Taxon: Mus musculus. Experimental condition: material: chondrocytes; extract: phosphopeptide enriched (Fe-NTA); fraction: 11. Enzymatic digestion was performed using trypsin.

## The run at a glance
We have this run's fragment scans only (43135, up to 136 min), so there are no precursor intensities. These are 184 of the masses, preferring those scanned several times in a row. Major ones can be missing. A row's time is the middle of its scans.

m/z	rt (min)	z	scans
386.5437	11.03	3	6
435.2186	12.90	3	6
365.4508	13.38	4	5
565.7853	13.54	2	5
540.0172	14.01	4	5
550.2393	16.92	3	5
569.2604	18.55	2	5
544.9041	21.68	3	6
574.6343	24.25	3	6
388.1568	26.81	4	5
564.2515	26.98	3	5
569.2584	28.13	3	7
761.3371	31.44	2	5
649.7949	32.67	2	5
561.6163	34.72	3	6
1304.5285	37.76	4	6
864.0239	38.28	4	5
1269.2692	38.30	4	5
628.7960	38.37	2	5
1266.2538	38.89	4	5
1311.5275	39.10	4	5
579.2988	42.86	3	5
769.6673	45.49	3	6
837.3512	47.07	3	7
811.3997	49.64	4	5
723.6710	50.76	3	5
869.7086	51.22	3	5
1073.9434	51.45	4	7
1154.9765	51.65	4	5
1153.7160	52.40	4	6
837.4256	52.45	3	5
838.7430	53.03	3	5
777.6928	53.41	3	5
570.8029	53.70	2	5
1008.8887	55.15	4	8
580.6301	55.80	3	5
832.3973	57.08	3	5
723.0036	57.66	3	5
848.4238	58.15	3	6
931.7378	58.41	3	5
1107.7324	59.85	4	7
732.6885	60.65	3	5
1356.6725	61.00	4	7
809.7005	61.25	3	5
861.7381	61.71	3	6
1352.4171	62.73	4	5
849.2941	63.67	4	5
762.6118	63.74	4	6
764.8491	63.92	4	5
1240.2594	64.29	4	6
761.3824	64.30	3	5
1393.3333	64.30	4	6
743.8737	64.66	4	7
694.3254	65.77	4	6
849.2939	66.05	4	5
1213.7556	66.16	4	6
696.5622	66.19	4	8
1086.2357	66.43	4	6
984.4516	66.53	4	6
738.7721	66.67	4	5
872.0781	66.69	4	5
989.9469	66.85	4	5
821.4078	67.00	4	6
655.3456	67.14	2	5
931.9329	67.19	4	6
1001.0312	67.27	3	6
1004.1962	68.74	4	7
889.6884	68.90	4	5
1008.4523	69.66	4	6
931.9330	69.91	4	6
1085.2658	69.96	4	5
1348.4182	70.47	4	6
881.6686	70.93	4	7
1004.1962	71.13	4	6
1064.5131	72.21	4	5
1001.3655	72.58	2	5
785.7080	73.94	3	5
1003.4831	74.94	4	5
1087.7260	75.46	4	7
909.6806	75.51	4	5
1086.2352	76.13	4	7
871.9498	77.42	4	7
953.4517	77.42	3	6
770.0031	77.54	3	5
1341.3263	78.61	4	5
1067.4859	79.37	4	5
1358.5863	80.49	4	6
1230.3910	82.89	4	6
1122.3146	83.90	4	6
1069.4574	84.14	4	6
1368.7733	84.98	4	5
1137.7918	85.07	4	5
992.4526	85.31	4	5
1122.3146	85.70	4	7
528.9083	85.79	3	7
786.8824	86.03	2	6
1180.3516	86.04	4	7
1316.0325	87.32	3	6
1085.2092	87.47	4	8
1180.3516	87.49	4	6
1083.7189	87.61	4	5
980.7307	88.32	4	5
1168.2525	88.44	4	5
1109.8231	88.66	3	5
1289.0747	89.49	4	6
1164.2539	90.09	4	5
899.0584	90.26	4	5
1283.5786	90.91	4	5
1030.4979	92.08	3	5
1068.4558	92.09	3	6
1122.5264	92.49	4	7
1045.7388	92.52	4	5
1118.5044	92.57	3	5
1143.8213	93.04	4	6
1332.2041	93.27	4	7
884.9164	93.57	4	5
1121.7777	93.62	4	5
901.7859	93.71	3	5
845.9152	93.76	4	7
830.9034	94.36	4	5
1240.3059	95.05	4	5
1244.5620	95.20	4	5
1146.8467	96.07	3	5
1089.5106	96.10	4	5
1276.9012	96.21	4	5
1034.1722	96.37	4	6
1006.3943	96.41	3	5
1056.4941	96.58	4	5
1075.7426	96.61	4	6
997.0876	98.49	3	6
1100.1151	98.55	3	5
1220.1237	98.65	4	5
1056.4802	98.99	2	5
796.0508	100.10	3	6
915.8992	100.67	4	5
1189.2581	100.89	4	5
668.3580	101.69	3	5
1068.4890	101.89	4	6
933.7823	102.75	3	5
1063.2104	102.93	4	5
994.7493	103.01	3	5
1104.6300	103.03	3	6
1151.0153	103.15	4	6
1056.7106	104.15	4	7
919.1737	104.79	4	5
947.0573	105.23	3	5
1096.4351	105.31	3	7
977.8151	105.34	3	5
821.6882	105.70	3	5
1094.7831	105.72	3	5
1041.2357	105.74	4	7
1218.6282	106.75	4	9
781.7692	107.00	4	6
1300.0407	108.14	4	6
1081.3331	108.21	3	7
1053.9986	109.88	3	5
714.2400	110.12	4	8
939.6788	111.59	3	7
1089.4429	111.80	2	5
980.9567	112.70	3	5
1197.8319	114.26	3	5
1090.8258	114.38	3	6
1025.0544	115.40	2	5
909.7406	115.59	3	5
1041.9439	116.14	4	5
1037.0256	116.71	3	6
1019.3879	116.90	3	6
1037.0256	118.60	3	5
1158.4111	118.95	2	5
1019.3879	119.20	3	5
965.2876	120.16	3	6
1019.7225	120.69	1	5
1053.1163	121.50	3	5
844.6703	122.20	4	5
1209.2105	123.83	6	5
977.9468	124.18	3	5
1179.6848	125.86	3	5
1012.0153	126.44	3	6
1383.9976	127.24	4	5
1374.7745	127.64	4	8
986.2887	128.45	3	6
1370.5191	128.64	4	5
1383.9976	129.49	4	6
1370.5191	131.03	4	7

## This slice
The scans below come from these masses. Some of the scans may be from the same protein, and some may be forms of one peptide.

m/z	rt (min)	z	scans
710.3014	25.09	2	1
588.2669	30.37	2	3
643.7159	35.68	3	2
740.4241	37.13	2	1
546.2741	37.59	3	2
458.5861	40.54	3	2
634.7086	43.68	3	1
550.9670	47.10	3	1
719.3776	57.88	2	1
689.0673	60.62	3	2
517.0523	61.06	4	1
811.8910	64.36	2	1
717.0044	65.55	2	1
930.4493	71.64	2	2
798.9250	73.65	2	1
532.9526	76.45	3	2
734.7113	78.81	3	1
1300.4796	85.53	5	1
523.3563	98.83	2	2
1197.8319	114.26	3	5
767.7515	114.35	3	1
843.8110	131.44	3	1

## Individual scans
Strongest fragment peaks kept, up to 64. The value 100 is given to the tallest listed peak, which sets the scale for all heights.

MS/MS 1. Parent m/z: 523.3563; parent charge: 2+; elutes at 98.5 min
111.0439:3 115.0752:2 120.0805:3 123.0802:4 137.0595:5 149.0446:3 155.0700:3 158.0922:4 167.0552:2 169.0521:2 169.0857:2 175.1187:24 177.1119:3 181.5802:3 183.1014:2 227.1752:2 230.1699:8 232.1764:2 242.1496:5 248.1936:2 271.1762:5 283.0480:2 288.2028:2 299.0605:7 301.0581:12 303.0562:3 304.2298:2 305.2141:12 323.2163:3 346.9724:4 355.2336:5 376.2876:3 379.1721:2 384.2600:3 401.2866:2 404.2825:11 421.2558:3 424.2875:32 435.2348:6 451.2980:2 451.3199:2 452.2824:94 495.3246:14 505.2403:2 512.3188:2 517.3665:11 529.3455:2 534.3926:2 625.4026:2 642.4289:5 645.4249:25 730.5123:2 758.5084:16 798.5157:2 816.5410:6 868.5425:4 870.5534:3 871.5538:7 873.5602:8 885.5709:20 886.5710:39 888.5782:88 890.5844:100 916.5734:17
Hits:
1. (tmtpro)-VLAGLIR (confidence 99%)
Protein: Rotatin (Rttn, Q8R4Y8)
Matched peaks: b4 = 645.4249, y1 = 175.1187, b5 = 758.5084, intact tag = 305.2141, b2 = 517.3665, b1 = 404.2825, y6 = 642.4289, y2-NH3 = 271.1762, y1-NH3 = 158.0922, a1 = 376.2876, y3-NH3 = 384.2600, y6-NH3 = 625.4026, a5 = 730.5123, y2 = 288.2028, y3 = 401.2866, y5-NH3 = 512.3188, y5 = 529.3455

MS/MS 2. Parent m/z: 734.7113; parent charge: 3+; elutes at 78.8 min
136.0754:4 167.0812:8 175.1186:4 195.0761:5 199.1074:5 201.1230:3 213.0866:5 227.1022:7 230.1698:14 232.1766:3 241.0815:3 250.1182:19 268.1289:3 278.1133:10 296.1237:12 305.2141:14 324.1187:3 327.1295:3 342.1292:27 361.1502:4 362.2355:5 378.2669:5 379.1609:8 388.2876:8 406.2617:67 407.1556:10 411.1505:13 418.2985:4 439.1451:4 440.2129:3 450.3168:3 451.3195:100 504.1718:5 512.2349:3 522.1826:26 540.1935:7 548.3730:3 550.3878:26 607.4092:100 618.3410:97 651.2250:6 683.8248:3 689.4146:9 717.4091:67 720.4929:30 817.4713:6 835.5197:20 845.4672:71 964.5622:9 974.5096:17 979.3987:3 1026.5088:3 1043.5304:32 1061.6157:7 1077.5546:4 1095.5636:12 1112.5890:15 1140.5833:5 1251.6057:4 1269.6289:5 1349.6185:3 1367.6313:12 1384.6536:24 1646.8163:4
Hits:
1. (tmtpro)-TPDVQES(ph)PEDLGVK(tmtpro) (confidence 99%)
Protein: Ubiquitin carboxyl-terminal hydrolase 16 (Usp16, Q99LG0)
Matched peaks: y1 = 451.3195, y3 = 607.4092, b3 = 618.3410, b5 = 845.4672, b4 = 717.4091, b1 = 406.2617, b7-H3PO4 = 1043.5304, y4 = 720.4929, internal PED = 342.1292, y2 = 550.3878, b10-H3PO4 = 1384.6536, y5 = 835.5197, b6 = 974.5096, intact tag = 305.2141, a4 = 689.4146, y6 = 964.5622, internal PE = 227.1022, y7 = 1061.6157, a5 = 817.4713, internal PE-CO = 199.1074, a1 = 378.2669, internal PD = 213.0866, b9-H3PO4 = 1269.6289, b8-H3PO4 = 1140.5833, internal PED-H2O = 324.1187, internal PDVQ = 440.2129, internal PEDLG = 512.2349

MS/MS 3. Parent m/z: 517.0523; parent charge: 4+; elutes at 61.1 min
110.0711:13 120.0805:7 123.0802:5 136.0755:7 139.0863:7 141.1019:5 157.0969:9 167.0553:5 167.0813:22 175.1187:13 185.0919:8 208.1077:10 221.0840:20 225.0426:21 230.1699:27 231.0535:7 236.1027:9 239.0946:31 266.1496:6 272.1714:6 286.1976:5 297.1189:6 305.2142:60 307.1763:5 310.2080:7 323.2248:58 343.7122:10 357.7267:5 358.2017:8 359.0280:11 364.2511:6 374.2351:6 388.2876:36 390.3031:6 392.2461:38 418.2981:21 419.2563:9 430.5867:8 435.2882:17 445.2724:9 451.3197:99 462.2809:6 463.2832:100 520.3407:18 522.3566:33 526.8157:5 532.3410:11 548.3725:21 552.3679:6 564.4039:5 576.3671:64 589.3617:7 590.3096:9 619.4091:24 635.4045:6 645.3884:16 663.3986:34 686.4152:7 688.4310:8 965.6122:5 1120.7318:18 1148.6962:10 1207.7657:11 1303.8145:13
Hits:
1. (tmtpro)-SALSPSK(tmtpro)S(ph)PAK(tmtpro) (confidence 95%)
Protein: E3 SUMO-protein ligase RanBP2 (Ranbp2, Q9ERU9)
Matched peaks: b2 = 463.2832, y1 = 451.3197, b3 = 576.3671, intact tag = 305.2142, b1 = 392.2461, b4 = 663.3986, y2 = 522.3566, y3 = 619.4091, internal SP-H2O = 167.0813, a3 = 548.3725, y5-H3PO4 = 1120.7318, internal SK(tmtpro) = 520.3407, a2 = 435.2882, b4-H2O = 645.3884, y6-H3PO4 = 1207.7657, b2-H2O = 445.2724, internal SP-CO = 157.0969, internal SP = 185.0919, y4-H3PO4 = 688.4310, y3(2+) = 310.2080, a1 = 364.2511, a4 = 635.4045

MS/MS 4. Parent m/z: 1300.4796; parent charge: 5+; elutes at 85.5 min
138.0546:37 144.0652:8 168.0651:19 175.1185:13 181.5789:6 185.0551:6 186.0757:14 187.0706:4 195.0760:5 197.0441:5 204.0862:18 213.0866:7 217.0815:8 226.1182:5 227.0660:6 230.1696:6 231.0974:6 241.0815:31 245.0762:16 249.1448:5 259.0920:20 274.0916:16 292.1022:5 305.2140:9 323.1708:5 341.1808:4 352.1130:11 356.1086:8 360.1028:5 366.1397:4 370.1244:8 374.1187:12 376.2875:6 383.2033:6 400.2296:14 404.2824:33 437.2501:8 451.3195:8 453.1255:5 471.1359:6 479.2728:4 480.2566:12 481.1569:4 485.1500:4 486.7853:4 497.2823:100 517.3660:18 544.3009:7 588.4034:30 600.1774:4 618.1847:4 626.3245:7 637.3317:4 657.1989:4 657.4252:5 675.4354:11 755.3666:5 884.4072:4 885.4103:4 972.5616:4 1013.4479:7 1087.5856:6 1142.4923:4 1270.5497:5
Hits: unknown

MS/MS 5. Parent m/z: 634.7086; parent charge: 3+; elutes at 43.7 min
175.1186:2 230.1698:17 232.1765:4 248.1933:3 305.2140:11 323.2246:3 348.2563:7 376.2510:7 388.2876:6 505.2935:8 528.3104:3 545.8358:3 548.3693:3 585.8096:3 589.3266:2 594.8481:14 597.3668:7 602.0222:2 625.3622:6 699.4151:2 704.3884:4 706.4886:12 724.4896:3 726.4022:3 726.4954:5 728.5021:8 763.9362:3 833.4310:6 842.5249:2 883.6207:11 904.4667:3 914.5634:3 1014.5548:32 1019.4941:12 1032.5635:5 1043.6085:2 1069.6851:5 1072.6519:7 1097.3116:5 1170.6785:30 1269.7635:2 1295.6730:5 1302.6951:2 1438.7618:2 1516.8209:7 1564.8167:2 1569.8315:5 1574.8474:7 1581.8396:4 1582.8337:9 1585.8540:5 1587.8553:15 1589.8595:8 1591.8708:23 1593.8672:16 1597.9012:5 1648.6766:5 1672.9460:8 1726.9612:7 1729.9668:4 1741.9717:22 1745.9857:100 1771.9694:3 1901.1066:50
Hits:
1. (tmtpro)-AEQAEADK(tmtpro)K(tmtpro) (confidence 90%)
Protein: Tropomyosin alpha-1 chain (Tpm1, P58771) (or a close relative)
Matched peaks: b7 = 1019.4941, intact tag = 305.2140, y2 = 883.6207, b2 = 505.2935, a1 = 348.2563, b1 = 376.2510, b5 = 833.4310, y4 = 1069.6851, b4 = 704.3884, y8(2+) = 763.9362, b8(2+) = 726.4022, b6 = 904.4667, y6 = 1269.7635, y7(2+) = 699.4151

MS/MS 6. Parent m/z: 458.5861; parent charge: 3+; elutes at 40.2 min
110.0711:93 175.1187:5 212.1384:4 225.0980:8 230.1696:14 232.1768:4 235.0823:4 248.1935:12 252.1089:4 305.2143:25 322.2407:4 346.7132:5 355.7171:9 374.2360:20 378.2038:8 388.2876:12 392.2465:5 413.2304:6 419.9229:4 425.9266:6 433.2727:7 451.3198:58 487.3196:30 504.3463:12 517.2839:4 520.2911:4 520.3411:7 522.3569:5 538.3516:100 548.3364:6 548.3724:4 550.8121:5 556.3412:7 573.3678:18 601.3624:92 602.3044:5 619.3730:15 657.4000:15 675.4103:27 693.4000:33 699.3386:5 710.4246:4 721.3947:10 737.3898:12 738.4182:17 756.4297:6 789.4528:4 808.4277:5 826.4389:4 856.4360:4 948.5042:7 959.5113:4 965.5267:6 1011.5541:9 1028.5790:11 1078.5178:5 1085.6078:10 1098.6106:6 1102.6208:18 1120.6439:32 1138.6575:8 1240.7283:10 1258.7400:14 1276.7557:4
Hits:
1. (tmtpro)-AGS(ph)VHSK(tmtpro) (confidence 70%)
Protein: Frizzled-3 (Fzd3, Q61086), if the peptide is right
Matched peaks: y2 = 538.3516, imm. H = 110.0711, b4-H3PO4 = 601.3624, y1 = 451.3198, y3 = 675.4103, intact tag = 305.2143, b5-H3PO4 = 738.4182, y3-H2O = 657.4000, internal HS = 225.0980, b2 = 433.2727, y2-H2O = 520.3411, b6-H3PO4(2+) = 413.2304, precursor-H3PO4(3+) = 425.9266, b4 = 699.3386

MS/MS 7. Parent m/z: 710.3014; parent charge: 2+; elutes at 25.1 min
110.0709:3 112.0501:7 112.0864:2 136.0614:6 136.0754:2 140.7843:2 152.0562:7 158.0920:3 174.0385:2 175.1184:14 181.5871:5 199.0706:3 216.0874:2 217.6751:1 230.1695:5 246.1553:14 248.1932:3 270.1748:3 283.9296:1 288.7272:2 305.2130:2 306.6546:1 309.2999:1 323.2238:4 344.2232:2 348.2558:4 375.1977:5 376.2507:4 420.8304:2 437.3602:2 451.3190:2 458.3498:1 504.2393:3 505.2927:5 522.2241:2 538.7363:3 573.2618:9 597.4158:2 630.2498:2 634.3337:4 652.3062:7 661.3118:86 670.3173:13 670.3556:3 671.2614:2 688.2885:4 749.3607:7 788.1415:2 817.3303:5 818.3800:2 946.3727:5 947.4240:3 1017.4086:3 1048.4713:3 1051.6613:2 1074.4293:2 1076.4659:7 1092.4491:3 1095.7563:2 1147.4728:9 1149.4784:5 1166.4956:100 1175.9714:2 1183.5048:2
Hits:
1. (tmtpro)-AEEDS(ph)EEAR (confidence 99%)
Protein: Hsp90 co-chaperone Cdc37 (Cdc37, Q61081)
Matched peaks: precursor-H3PO4(2+) = 661.3118, y2 = 246.1553, y1 = 175.1184, y5-H3PO4 = 573.2618, b7-H3PO4 = 1076.4659, b4 = 749.3607, b2 = 505.2927, y8-H3PO4 = 946.3727, y7-H3PO4 = 817.3303, y3 = 375.1977, a1 = 348.2558, b3 = 634.3337, y6-H3PO4 = 688.2885, b1 = 376.2507, b6-H3PO4 = 947.4240, y4 = 504.2393, y1-NH3 = 158.0920, intact tag = 305.2130, b5-H3PO4 = 818.3800, imm. R-NH3 = 112.0864

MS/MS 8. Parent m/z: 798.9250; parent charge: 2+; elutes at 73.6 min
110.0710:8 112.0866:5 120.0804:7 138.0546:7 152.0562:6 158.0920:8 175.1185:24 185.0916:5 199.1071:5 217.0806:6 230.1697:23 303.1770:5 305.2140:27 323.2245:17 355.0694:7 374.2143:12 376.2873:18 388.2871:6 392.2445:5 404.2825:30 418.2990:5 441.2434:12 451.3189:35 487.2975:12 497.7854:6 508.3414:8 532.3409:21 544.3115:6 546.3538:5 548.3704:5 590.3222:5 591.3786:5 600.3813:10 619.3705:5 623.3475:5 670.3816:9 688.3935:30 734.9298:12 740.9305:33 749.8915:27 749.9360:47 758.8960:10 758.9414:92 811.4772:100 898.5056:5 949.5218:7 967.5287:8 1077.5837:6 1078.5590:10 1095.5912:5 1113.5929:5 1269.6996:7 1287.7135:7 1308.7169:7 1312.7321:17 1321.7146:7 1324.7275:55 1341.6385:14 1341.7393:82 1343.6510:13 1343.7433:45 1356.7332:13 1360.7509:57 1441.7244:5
Hits:
1. (tmtpro)-VQSS(ph)PNLLAAGR (confidence 90%)
2. (tmtpro)-VQS(ph)SPNLLAAGR (confidence 10%)
Protein: Isoform 5 of Sorbin and SH3 domain-containing protein 2 (Sorbs2, Q3UTJ2-5) (or a close relative)
Matched peaks for the leading candidate: y8 = 811.4772, precursor-H3PO4(2+) = 749.9360, b4-H3PO4 = 688.3935, b1 = 404.2825, intact tag = 305.2140, y1 = 175.1185, b2 = 532.3409, a1 = 376.2873, y4 = 374.2143, y5 = 487.2975, y6 = 600.3813, y10-H3PO4 = 967.5287, y1-NH3 = 158.0920, a3 = 591.3786, y11-H3PO4 = 1095.5912, y3 = 303.1770, imm. R-NH3 = 112.0866, b3 = 619.3705

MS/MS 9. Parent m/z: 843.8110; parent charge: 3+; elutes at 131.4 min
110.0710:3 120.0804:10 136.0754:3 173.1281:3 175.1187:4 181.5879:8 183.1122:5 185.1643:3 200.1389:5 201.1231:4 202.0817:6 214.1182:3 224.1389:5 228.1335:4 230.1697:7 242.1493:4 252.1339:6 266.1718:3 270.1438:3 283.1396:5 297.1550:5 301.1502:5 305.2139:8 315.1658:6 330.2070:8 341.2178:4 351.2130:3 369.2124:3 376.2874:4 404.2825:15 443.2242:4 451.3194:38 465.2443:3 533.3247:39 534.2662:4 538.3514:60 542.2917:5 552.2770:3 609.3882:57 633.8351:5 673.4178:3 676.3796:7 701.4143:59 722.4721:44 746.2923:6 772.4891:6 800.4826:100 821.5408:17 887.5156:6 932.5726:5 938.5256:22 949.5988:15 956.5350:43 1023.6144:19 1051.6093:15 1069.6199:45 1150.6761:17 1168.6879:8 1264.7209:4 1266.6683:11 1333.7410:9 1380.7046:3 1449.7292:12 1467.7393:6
Hits:
1. (tmtpro)-VEPAVSS(ph)IVNSIQVLASK(tmtpro) (confidence 98%)
Protein: Ribosome-binding protein 1 (Rrbp1, Q99PL5)
Matched peaks: b5 = 800.4826, y2 = 538.3514, b4 = 701.4143, y3 = 609.3882, b8-H3PO4 = 1069.6199, y4 = 722.4721, b7-H3PO4 = 956.5350, b2 = 533.3247, y1 = 451.3194, y5 = 821.5408, b1 = 404.2825, y6 = 949.5988, b11-H2O = 1449.7292, b9 = 1266.6683, intact tag = 305.2139, b9-H3PO4 = 1168.6879, b11 = 1467.7393, b6 = 887.5156, a5 = 772.4891, internal NS = 202.0817, internal NSI = 315.1658, internal SI-H2O = 183.1122, internal NSI-H2O = 297.1550, internal VNS-H2O = 283.1396, y6-NH3 = 932.5726, internal VNS = 301.1502, internal QV-CO = 200.1389, a1 = 376.2874, internal IQ = 242.1493, internal QV = 228.1335, internal IQV = 341.2178, internal NSIQ = 443.2242, internal SI = 201.1231, internal VN = 214.1182, internal SI-CO = 173.1281, b10 = 1380.7046, a4 = 673.4178

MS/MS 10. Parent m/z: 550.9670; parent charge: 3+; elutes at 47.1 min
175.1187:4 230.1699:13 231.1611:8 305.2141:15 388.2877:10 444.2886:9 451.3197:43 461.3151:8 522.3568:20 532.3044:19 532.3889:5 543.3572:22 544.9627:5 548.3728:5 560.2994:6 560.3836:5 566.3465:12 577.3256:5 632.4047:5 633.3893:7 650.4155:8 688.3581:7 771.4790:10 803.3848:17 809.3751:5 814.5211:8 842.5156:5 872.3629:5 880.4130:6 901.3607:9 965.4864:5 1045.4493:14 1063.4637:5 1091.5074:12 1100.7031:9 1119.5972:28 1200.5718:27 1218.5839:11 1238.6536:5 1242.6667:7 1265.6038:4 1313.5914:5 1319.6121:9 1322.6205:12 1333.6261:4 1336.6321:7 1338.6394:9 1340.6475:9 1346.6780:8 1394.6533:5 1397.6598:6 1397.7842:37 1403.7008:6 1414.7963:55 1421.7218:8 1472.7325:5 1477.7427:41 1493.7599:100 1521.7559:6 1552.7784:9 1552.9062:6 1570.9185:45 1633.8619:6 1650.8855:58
Hits:
1. (tmtpro)-RVPNAY(ph)DK(tmtpro) (confidence 99%)
Protein: Adapter molecule crk (Crk, Q64010)
Matched peaks: precursor = 1650.8855, y1 = 451.3197, b7 = 1200.5718, b2-NH3 = 543.3572, intact tag = 305.2141, y6 = 1091.5074, y2 = 566.3465, b4 = 771.4790, b1(2+) = 231.1611, b1 = 461.3151, a5 = 814.5211, y4 = 880.4130, precursor-H2O(3+) = 544.9627, b5 = 842.5156, y3 = 809.3751, b2 = 560.3836, a2 = 532.3889

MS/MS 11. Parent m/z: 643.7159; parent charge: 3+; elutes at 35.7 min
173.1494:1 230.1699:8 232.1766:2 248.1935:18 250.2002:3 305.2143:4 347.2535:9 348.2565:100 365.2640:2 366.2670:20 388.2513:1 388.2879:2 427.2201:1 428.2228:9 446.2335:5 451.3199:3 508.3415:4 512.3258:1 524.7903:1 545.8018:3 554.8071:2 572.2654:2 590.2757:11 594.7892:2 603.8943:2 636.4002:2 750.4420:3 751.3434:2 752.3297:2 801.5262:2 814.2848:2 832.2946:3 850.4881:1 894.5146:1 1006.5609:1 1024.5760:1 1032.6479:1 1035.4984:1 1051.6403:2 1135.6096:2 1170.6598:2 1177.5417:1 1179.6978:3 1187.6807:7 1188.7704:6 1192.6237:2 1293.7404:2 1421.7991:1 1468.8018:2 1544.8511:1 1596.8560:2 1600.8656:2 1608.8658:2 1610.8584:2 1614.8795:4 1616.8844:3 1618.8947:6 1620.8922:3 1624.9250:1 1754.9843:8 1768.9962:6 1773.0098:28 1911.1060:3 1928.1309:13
Hits:
1. (tmtpro)-K(tmtpro)GEGAQNQGK(tmtpro) (confidence 90%)
Protein: Ribosome-binding protein 1 (Rrbp1, Q99PL5)
Matched peaks: intact tag = 305.2143, y2 = 508.3415, y1 = 451.3199, y4 = 750.4420, b6 = 1179.6978, y8 = 1135.6096, b7 = 1293.7404, b5 = 1051.6403, y9 = 1192.6237, y3 = 636.4002, b8 = 1421.7991, y7 = 1006.5609

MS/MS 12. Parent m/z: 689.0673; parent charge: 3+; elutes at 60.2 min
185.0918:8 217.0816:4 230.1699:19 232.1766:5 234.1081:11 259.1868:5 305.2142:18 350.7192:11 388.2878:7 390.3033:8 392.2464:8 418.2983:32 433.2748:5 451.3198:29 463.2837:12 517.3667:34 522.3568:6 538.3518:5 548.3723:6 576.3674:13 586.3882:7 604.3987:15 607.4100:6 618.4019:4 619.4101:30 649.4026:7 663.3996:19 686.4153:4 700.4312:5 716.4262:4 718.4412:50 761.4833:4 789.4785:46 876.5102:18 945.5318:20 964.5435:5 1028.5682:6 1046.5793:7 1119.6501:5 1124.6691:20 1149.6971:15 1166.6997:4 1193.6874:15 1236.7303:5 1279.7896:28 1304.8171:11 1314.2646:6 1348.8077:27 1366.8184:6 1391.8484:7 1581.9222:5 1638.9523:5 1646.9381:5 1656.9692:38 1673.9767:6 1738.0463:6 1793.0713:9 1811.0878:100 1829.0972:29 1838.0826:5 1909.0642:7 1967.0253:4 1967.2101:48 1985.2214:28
Same neutral mass as scan 3, at another charge. The peaks in common include scan 3's b1, b2, b3, b4, y1, y2 and y3.
Hits:
1. (tmtpro)-SALSPSK(tmtpro)S(ph)PAK(tmtpro) (confidence 95%)
2. (tmtpro)-SALSPS(ph)K(tmtpro)SPAK(tmtpro) (confidence 5%)
Protein: E3 SUMO-protein ligase RanBP2 (Ranbp2, Q9ERU9)
Matched peaks for the leading candidate: y3 = 619.4101, y1 = 451.3198, b7 = 1279.7896, b8-H3PO4 = 1348.8077, b4 = 663.3996, intact tag = 305.2142, b3 = 576.3674, b2 = 463.2837, y7-H3PO4 = 1304.8171, b1 = 392.2464, y8-H3PO4 = 1391.8484, a3 = 548.3723, y2 = 522.3568

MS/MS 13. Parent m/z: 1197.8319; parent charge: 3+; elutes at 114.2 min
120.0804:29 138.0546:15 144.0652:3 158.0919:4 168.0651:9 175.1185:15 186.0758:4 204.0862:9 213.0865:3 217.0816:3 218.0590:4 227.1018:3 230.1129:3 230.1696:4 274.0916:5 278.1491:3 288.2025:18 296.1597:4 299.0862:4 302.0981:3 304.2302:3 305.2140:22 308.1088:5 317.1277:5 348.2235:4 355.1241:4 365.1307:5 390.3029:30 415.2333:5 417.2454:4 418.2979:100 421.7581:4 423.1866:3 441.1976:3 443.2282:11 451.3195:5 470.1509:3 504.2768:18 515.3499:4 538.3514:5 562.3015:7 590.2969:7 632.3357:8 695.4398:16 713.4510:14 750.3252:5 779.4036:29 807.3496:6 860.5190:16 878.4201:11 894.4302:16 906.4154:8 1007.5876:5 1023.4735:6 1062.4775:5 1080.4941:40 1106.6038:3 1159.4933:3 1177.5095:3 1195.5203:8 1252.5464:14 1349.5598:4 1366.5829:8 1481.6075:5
Hits:
1. (tmtpro)-LPPTFFC(cam)GVC(cam)S(ph)DTDEDNGN(deam)GEDFQSELR (confidence 90%)
Protein: E3 SUMO-protein ligase RanBP2 (Ranbp2, Q9ERU9)
Matched peaks: b1 = 418.2979, y9 = 1080.4941, a1 = 390.3029, imm. F = 120.0804, y6 = 779.4036, intact tag = 305.2140, y2 = 288.2025, y4 = 504.2768, b5 = 860.5190, b4-H2O = 695.4398, y7 = 894.4302, y1 = 175.1185, y11 = 1252.5464, b4 = 713.4510, internal PPTF = 443.2282, y10 = 1195.5203, y5 = 632.3357, y12 = 1366.5829, internal PPTFF = 590.2969, y8 = 1023.4735, y13 = 1481.6075, y9-H2O = 1062.4775, b6 = 1007.5876, internal FC(cam) = 308.1088, internal C(cam)GV = 317.1277, internal PPTFFC(cam) = 750.3252, internal PPT = 296.1597, y12-NH3 = 1349.5598, y1-NH3 = 158.0919, internal C(cam)G = 218.0590, b2 = 515.3499, y3 = 417.2454, y10-H2O = 1177.5095, internal DT = 217.0816, internal PPT-H2O = 278.1491, internal N(deam)GE = 302.0981

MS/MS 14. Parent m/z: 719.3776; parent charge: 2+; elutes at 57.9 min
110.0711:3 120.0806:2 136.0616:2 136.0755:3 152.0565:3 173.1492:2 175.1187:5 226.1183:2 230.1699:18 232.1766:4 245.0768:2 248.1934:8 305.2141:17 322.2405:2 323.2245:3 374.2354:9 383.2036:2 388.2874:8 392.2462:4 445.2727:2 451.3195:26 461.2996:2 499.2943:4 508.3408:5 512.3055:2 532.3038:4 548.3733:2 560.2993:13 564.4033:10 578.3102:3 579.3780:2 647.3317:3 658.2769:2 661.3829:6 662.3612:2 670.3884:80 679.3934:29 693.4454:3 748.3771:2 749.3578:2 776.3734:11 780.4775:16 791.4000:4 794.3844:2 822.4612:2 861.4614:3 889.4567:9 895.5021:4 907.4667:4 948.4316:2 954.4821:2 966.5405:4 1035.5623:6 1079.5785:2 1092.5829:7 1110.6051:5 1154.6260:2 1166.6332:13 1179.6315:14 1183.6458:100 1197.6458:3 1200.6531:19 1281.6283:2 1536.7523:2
Hits:
1. (tmtpro)-S(ph)ADSELK(tmtpro) (confidence 99%)
Protein: E3 SUMO-protein ligase RanBP2 (Ranbp2, Q9ERU9) (or a close relative)
Matched peaks: precursor-H3PO4(2+) = 670.3884, y1 = 451.3195, intact tag = 305.2141, y4 = 780.4775, b3-H3PO4 = 560.2993, b5-H3PO4 = 776.3734, y2 = 564.4033, b6-H3PO4 = 889.4567, y6 = 966.5405, y5 = 895.5021, y3 = 693.4454, b4-H3PO4 = 647.3317, b2-H3PO4 = 445.2727, b3 = 658.2769

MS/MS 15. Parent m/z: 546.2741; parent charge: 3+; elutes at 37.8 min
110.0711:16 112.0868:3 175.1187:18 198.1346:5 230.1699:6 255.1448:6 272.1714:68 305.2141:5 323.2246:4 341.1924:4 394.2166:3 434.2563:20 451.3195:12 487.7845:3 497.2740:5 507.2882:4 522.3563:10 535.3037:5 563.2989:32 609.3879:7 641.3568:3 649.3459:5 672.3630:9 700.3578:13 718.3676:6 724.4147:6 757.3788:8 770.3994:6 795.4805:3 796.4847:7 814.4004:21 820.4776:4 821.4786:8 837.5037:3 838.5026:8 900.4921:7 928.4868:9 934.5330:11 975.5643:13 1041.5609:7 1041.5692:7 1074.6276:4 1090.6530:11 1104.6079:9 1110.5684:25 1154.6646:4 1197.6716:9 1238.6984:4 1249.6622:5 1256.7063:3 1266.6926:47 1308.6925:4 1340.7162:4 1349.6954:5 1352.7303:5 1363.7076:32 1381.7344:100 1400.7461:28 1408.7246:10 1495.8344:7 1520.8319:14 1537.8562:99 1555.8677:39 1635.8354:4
Hits:
1. (tmtpro)-ESQS(ph)PDSAK(tmtpro) (confidence 90%)
Protein: Isoform 5 of Sorbin and SH3 domain-containing protein 2 (Sorbs2, Q3UTJ2-5) (or a close relative)
Matched peaks: b1 = 434.2563, y1 = 451.3195, y2 = 522.3563, y3 = 609.3879, b4-H3PO4 = 718.3676, y4 = 724.4147, b3 = 649.3459, intact tag = 305.2141

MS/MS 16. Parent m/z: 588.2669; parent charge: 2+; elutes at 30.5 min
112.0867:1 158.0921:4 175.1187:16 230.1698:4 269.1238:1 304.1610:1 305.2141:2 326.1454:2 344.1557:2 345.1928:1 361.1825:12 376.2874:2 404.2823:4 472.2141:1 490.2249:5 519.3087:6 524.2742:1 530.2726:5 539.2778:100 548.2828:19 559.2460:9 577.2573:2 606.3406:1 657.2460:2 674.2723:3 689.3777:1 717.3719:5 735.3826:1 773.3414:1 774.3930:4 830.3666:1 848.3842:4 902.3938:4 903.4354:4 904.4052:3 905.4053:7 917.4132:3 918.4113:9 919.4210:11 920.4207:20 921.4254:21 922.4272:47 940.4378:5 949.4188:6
Hits:
1. (tmtpro)-VDS(ph)EGER (confidence 95%)
Protein: R3H and coiled-coil domain-containing protein 1 (R3hcc1, Q8BSI6)
Matched peaks: precursor-H3PO4(2+) = 539.2778, y1 = 175.1187, y3 = 361.1825, y5-H3PO4 = 559.2460, b2 = 519.3087, b4-H3PO4 = 717.3719, y4 = 490.2249, b1 = 404.2823, y1-NH3 = 158.0921, b5-H3PO4 = 774.3930, b6-H3PO4 = 903.4354, y6-H3PO4 = 674.2723, intact tag = 305.2141, y3-NH3 = 344.1557, a1 = 376.2874, imm. R-NH3 = 112.0867, y4-H2O = 472.2141, y2 = 304.1610

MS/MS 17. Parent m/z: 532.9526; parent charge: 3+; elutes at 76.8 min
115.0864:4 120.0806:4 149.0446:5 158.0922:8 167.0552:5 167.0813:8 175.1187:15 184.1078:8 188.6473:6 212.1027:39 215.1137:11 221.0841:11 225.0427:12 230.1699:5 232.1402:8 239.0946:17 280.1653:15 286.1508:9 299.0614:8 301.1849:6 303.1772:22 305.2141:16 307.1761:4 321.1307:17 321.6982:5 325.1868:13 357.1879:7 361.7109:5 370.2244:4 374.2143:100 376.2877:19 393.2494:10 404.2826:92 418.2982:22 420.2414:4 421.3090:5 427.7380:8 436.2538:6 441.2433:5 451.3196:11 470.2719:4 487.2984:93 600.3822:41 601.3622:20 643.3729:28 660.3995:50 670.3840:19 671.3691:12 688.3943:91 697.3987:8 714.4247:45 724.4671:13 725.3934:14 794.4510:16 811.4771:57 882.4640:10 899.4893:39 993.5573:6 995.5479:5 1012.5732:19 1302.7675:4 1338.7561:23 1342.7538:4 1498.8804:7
Same neutral mass as scan 8, in a different charge state, but 3 min later. A modification may sit on another residue here, which would move the fragments between the two sites. Shared peaks include that scan's b1, y1, y3, y4, y5, y6 and y8.
Hits:
1. (tmtpro)-VQS(ph)SPNLLAAGR (confidence 85%)
2. (tmtpro)-VQSS(ph)PNLLAAGR (confidence 15%)
Protein: Isoform 5 of Sorbin and SH3 domain-containing protein 2 (Sorbs2, Q3UTJ2-5) (or a close relative)
Matched peaks for the leading candidate: y4 = 374.2143, y5 = 487.2984, b1 = 404.2826, b4-H3PO4 = 688.3943, y8 = 811.4771, y7 = 714.4247, y6 = 600.3822, b6-H3PO4 = 899.4893, internal PN = 212.1027, y3 = 303.1772, b3-H3PO4 = 601.3622, b7-H3PO4 = 1012.5732, a1 = 376.2877, intact tag = 305.2141, y8-NH3 = 794.4510, y1 = 175.1187, internal PNL = 325.1868, y2-NH3 = 215.1137, y3-NH3 = 286.1508, y2 = 232.1402, y1-NH3 = 158.0922, y7-NH3 = 697.3987, internal PN-CO = 184.1078, y4-NH3 = 357.1879, y9-NH3(2+) = 441.2433, y5-NH3 = 470.2719

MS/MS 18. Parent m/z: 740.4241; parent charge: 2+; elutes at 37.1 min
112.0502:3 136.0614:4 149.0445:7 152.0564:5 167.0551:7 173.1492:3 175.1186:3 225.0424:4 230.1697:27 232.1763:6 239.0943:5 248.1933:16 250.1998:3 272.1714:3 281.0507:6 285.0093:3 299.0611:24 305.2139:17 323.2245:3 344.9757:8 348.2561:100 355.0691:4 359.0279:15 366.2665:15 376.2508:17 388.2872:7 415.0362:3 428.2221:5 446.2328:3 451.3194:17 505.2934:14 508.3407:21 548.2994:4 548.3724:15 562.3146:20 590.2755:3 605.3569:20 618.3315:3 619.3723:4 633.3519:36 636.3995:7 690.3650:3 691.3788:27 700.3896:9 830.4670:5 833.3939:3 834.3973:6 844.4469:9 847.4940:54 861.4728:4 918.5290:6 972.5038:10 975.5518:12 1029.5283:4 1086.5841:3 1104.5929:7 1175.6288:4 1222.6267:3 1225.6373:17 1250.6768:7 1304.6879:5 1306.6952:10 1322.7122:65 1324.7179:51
Hits:
1. (tmtpro)-AEGAPNQGK(tmtpro) (confidence 99%)
Protein: Ribosome-binding protein 1 (Rrbp1, Q99PL5)
Matched peaks: a1 = 348.2561, y5 = 847.4940, b4 = 633.3519, y2 = 508.3407, b3 = 562.3146, a4 = 605.3569, intact tag = 305.2139, b1 = 376.2508, y1 = 451.3194, b2 = 505.2934, y7 = 975.5518, b7 = 972.5038, b6 = 844.4469, y3 = 636.3995, y8 = 1104.5929, y6 = 918.5290, y5-NH3 = 830.4670, y3-NH3 = 619.3723, b8 = 1029.5283, y8-H2O = 1086.5841

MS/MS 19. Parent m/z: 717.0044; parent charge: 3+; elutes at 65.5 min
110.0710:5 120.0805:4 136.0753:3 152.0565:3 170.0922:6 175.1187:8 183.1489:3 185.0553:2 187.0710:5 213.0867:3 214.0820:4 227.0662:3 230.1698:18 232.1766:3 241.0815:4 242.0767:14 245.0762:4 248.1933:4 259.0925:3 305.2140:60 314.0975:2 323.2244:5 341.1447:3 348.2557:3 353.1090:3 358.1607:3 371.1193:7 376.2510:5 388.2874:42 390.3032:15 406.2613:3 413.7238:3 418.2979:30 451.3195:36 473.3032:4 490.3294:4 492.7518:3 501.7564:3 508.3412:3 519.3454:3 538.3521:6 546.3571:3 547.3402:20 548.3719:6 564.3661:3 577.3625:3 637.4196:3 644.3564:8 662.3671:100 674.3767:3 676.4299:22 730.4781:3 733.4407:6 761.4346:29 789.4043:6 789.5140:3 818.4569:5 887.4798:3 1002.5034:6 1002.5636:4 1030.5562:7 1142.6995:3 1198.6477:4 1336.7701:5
Hits: unassigned

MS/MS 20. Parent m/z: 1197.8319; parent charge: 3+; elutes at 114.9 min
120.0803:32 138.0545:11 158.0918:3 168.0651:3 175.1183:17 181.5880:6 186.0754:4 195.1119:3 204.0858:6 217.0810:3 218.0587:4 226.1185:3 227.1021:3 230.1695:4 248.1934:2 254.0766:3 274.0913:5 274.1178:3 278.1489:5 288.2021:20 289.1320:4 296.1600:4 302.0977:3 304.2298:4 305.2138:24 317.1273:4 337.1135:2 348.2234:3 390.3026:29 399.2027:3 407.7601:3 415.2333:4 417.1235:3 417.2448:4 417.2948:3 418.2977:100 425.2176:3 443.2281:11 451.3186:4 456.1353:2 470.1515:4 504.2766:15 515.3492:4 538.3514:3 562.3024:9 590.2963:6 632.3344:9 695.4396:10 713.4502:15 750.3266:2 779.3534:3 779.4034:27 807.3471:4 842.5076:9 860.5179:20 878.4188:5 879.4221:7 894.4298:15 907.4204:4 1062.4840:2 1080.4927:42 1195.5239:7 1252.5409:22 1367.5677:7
The same precursor as scan 13. Shared peaks include scan 13's y3, y4, y5, y6, y7, y9, y10 and y11.
Hits:
1. (tmtpro)-LPPTFFC(cam)GVC(cam)S(ph)DTDEDNGN(deam)GEDFQSELR (confidence 90%)
Protein: E3 SUMO-protein ligase RanBP2 (Ranbp2, Q9ERU9)
Matched peaks: b1 = 418.2977, y9 = 1080.4927, imm. F = 120.0803, a1 = 390.3026, y6 = 779.4034, intact tag = 305.2138, y11 = 1252.5409, b5 = 860.5179, y2 = 288.2021, y1 = 175.1183, y4 = 504.2766, b4 = 713.4502, y7 = 894.4298, internal PPTF = 443.2281, b4-H2O = 695.4396, y5 = 632.3344, b5-H2O = 842.5076, y10 = 1195.5239, internal PPTFF = 590.2963, internal PPT-H2O = 278.1489, internal C(cam)GV = 317.1273, internal PPT = 296.1600, internal C(cam)G = 218.0587, b2 = 515.3492, y3 = 417.2448, internal N(deam)GE = 302.0977, internal DT = 217.0810, internal PP = 195.1119, y1-NH3 = 158.0918, internal N(deam)GED = 417.1235, internal PPTFFC(cam) = 750.3266, y9-H2O = 1062.4840

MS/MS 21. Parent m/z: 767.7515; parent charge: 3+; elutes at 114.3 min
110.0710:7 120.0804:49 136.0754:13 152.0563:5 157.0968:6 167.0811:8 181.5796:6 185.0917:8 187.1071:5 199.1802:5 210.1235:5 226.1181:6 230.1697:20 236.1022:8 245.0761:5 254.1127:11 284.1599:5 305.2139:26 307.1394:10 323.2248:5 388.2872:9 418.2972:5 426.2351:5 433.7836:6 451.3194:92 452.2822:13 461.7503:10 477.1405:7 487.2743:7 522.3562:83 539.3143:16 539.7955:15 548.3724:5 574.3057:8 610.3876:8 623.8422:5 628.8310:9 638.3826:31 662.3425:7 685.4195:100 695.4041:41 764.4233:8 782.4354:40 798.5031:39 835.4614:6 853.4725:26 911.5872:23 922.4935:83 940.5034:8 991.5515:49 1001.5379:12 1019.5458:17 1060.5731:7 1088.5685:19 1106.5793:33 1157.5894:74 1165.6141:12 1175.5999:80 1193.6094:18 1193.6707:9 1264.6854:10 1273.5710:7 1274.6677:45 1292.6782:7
Hits:
1. (tmtpro)-FSVGSAS(ph)PSSVLLYAK(tmtpro) (confidence 80%)
2. (tmtpro)-FSVGSASPS(ph)SVLLYAK(tmtpro) (confidence 10%)
3. (tmtpro)-FSVGSASPSS(ph)VLLYAK(tmtpro) (confidence 5%)
Protein: Dihydroxyacetone phosphate acyltransferase (Gnpat, P98192)
Matched peaks for the leading candidate: y3 = 685.4195, y1 = 451.3194, y2 = 522.3562, b7-H3PO4 = 922.4935, imm. F = 120.0804, b4 = 695.4041, b5 = 782.4354, y4 = 798.5031, b9-H3PO4 = 1106.5793, b3 = 638.3826, intact tag = 305.2139, b6 = 853.4725, y5 = 911.5872, b10-H3PO4 = 1193.6094, b8-H3PO4 = 1019.5458, b2 = 539.3143, b1 = 452.2822, imm. Y = 136.0754, internal PS-H2O = 167.0811, internal PS = 185.0917, b5-H2O = 764.4233, a3 = 610.3876, b10-H2O = 1273.5710, b11-H3PO4 = 1292.6782, b6-H2O = 835.4614, internal VG = 157.0968, internal SV = 187.1071

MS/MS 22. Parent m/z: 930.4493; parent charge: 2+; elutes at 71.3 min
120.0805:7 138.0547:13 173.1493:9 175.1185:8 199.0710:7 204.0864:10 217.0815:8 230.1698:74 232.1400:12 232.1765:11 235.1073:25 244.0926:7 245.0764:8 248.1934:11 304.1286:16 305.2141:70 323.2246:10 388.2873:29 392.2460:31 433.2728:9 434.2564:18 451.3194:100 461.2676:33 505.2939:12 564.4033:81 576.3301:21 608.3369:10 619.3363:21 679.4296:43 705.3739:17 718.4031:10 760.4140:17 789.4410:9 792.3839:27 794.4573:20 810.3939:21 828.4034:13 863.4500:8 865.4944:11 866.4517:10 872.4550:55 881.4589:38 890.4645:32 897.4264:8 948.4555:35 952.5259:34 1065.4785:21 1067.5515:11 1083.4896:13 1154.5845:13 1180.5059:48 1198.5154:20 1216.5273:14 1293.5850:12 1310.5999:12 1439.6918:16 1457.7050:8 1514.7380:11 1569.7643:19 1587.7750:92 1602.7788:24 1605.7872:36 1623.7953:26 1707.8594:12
Hits:
1. (tmtpro)-SSFS(ph)N(deam)SADDIK(tmtpro) (confidence 85%)
Protein: Chromobox protein homolog 5 (Cbx5, Q61686)
Matched peaks: y1 = 451.3194, y2 = 564.4033, intact tag = 305.2141, y3 = 679.4296, precursor-H3PO4(2+) = 881.4589, y6 = 952.5259, b2-H2O = 461.2676, b1 = 392.2460, b5-H3PO4 = 810.3939, y4 = 794.4573, b9-H3PO4 = 1198.5154, b8-H3PO4 = 1083.4896, y7 = 1067.5515, y5 = 865.4944, b3-H2O = 608.3369, b6-H3PO4 = 897.4264, imm. F = 120.0805

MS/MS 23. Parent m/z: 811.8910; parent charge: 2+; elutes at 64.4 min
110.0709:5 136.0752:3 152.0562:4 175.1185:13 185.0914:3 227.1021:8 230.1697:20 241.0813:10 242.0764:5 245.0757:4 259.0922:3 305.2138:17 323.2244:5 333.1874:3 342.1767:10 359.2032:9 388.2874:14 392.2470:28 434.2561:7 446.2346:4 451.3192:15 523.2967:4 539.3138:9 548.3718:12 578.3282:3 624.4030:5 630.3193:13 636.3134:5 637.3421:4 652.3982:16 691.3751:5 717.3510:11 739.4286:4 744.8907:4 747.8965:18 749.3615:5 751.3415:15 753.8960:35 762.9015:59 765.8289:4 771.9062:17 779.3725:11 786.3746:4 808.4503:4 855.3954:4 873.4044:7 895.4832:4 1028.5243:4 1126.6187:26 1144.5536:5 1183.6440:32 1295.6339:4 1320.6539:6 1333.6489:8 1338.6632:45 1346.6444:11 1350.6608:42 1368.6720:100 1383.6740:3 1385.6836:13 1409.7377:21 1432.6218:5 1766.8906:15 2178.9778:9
Hits:
1. (tmtpro)-SFISS(ph)SPSSPSR (confidence 95%)
Protein: Isoform 5 of Sorbin and SH3 domain-containing protein 2 (Sorbs2, Q3UTJ2-5) (or a close relative)
Matched peaks: precursor-H3PO4(2+) = 762.9015, b1 = 392.2470, intact tag = 305.2138, b3 = 652.3982, y1 = 175.1185, y6 = 630.3193, y7 = 717.3510, y3-NH3 = 342.1767, b2 = 539.3138, y3 = 359.2032, y9-H3PO4 = 873.4044, a3 = 624.4030, b5-H3PO4 = 808.4503, b4 = 739.4286, y8-H3PO4 = 786.3746, b6-H3PO4 = 895.4832, y4 = 446.2346

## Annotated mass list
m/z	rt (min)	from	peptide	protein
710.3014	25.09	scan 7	(tmtpro)-AEEDS(ph)EEAR	Cdc37
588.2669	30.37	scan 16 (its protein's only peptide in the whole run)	(tmtpro)-VDS(ph)EGER	R3hcc1 (rests on one peptide)
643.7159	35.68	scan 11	(tmtpro)-K(tmtpro)GEGAQNQGK(tmtpro)	Rrbp1
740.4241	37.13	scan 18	(tmtpro)-AEGAPNQGK(tmtpro)	Rrbp1
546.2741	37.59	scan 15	(tmtpro)-ESQS(ph)PDSAK(tmtpro)	Sorbs2 (or a close relative)
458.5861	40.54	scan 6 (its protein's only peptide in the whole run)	(tmtpro)-AGS(ph)VHSK(tmtpro) (uncertain)	Fzd3, if the peptide is right (rests on one peptide)
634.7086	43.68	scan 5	(tmtpro)-AEQAEADK(tmtpro)K(tmtpro)	Tpm1 (or a close relative)
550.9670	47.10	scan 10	(tmtpro)-RVPNAY(ph)DK(tmtpro)	Crk
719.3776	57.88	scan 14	(tmtpro)-S(ph)ADSELK(tmtpro)	Ranbp2 (or a close relative)
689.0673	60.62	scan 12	(tmtpro)-SALSPSK(tmtpro)S(ph)PAK(tmtpro) (site uncertain)	Ranbp2
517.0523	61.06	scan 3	(tmtpro)-SALSPSK(tmtpro)S(ph)PAK(tmtpro)	Ranbp2
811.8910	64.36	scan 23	(tmtpro)-SFISS(ph)SPSSPSR	Sorbs2 (or a close relative)
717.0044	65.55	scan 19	unknown	-
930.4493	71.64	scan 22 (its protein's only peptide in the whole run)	(tmtpro)-SSFS(ph)N(deam)SADDIK(tmtpro)	Cbx5 (rests on one peptide)
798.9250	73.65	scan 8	(tmtpro)-VQSS(ph)PNLLAAGR (site uncertain)	Sorbs2 (or a close relative)
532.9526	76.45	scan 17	(tmtpro)-VQS(ph)SPNLLAAGR (site uncertain)	Sorbs2 (or a close relative)
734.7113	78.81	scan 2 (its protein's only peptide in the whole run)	(tmtpro)-TPDVQES(ph)PEDLGVK(tmtpro)	Usp16 (rests on one peptide)
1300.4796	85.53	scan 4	unknown	-
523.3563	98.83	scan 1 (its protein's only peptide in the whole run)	(tmtpro)-VLAGLIR	Rttn (rests on one peptide)
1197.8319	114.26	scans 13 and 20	(tmtpro)-LPPTFFC(cam)GVC(cam)S(ph)DTDEDNGN(deam)GEDFQSELR	Ranbp2
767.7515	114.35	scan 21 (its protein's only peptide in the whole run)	(tmtpro)-FSVGSAS(ph)PSSVLLYAK(tmtpro) (site uncertain)	Gnpat (rests on one peptide)
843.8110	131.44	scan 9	(tmtpro)-VEPAVSS(ph)IVNSIQVLASK(tmtpro)	Rrbp1

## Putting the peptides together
- Scans 3, 12, 13, 14 and 20: 3 peptides of E3 SUMO-protein ligase RanBP2 (Ranbp2, Q9ERU9). These scans cover residues 770-776, 2110-2120 and 2566-2593 of its 3053 residues. 1 of the peptides could also come from a close relative.
- Scans 8, 15, 17 and 23: 3 peptides of Isoform 5 of Sorbin and SH3 domain-containing protein 2 (Sorbs2, Q3UTJ2-5). These scans cover residues 25-45 and 438-449 of its 707 residues. Each could also come from a close relative.
- Scans 9, 11 and 18: 3 peptides of Ribosome-binding protein 1 (Rrbp1, Q99PL5). These scans cover residues 149-166, 210-219 and 773-781 of its 1605 residues.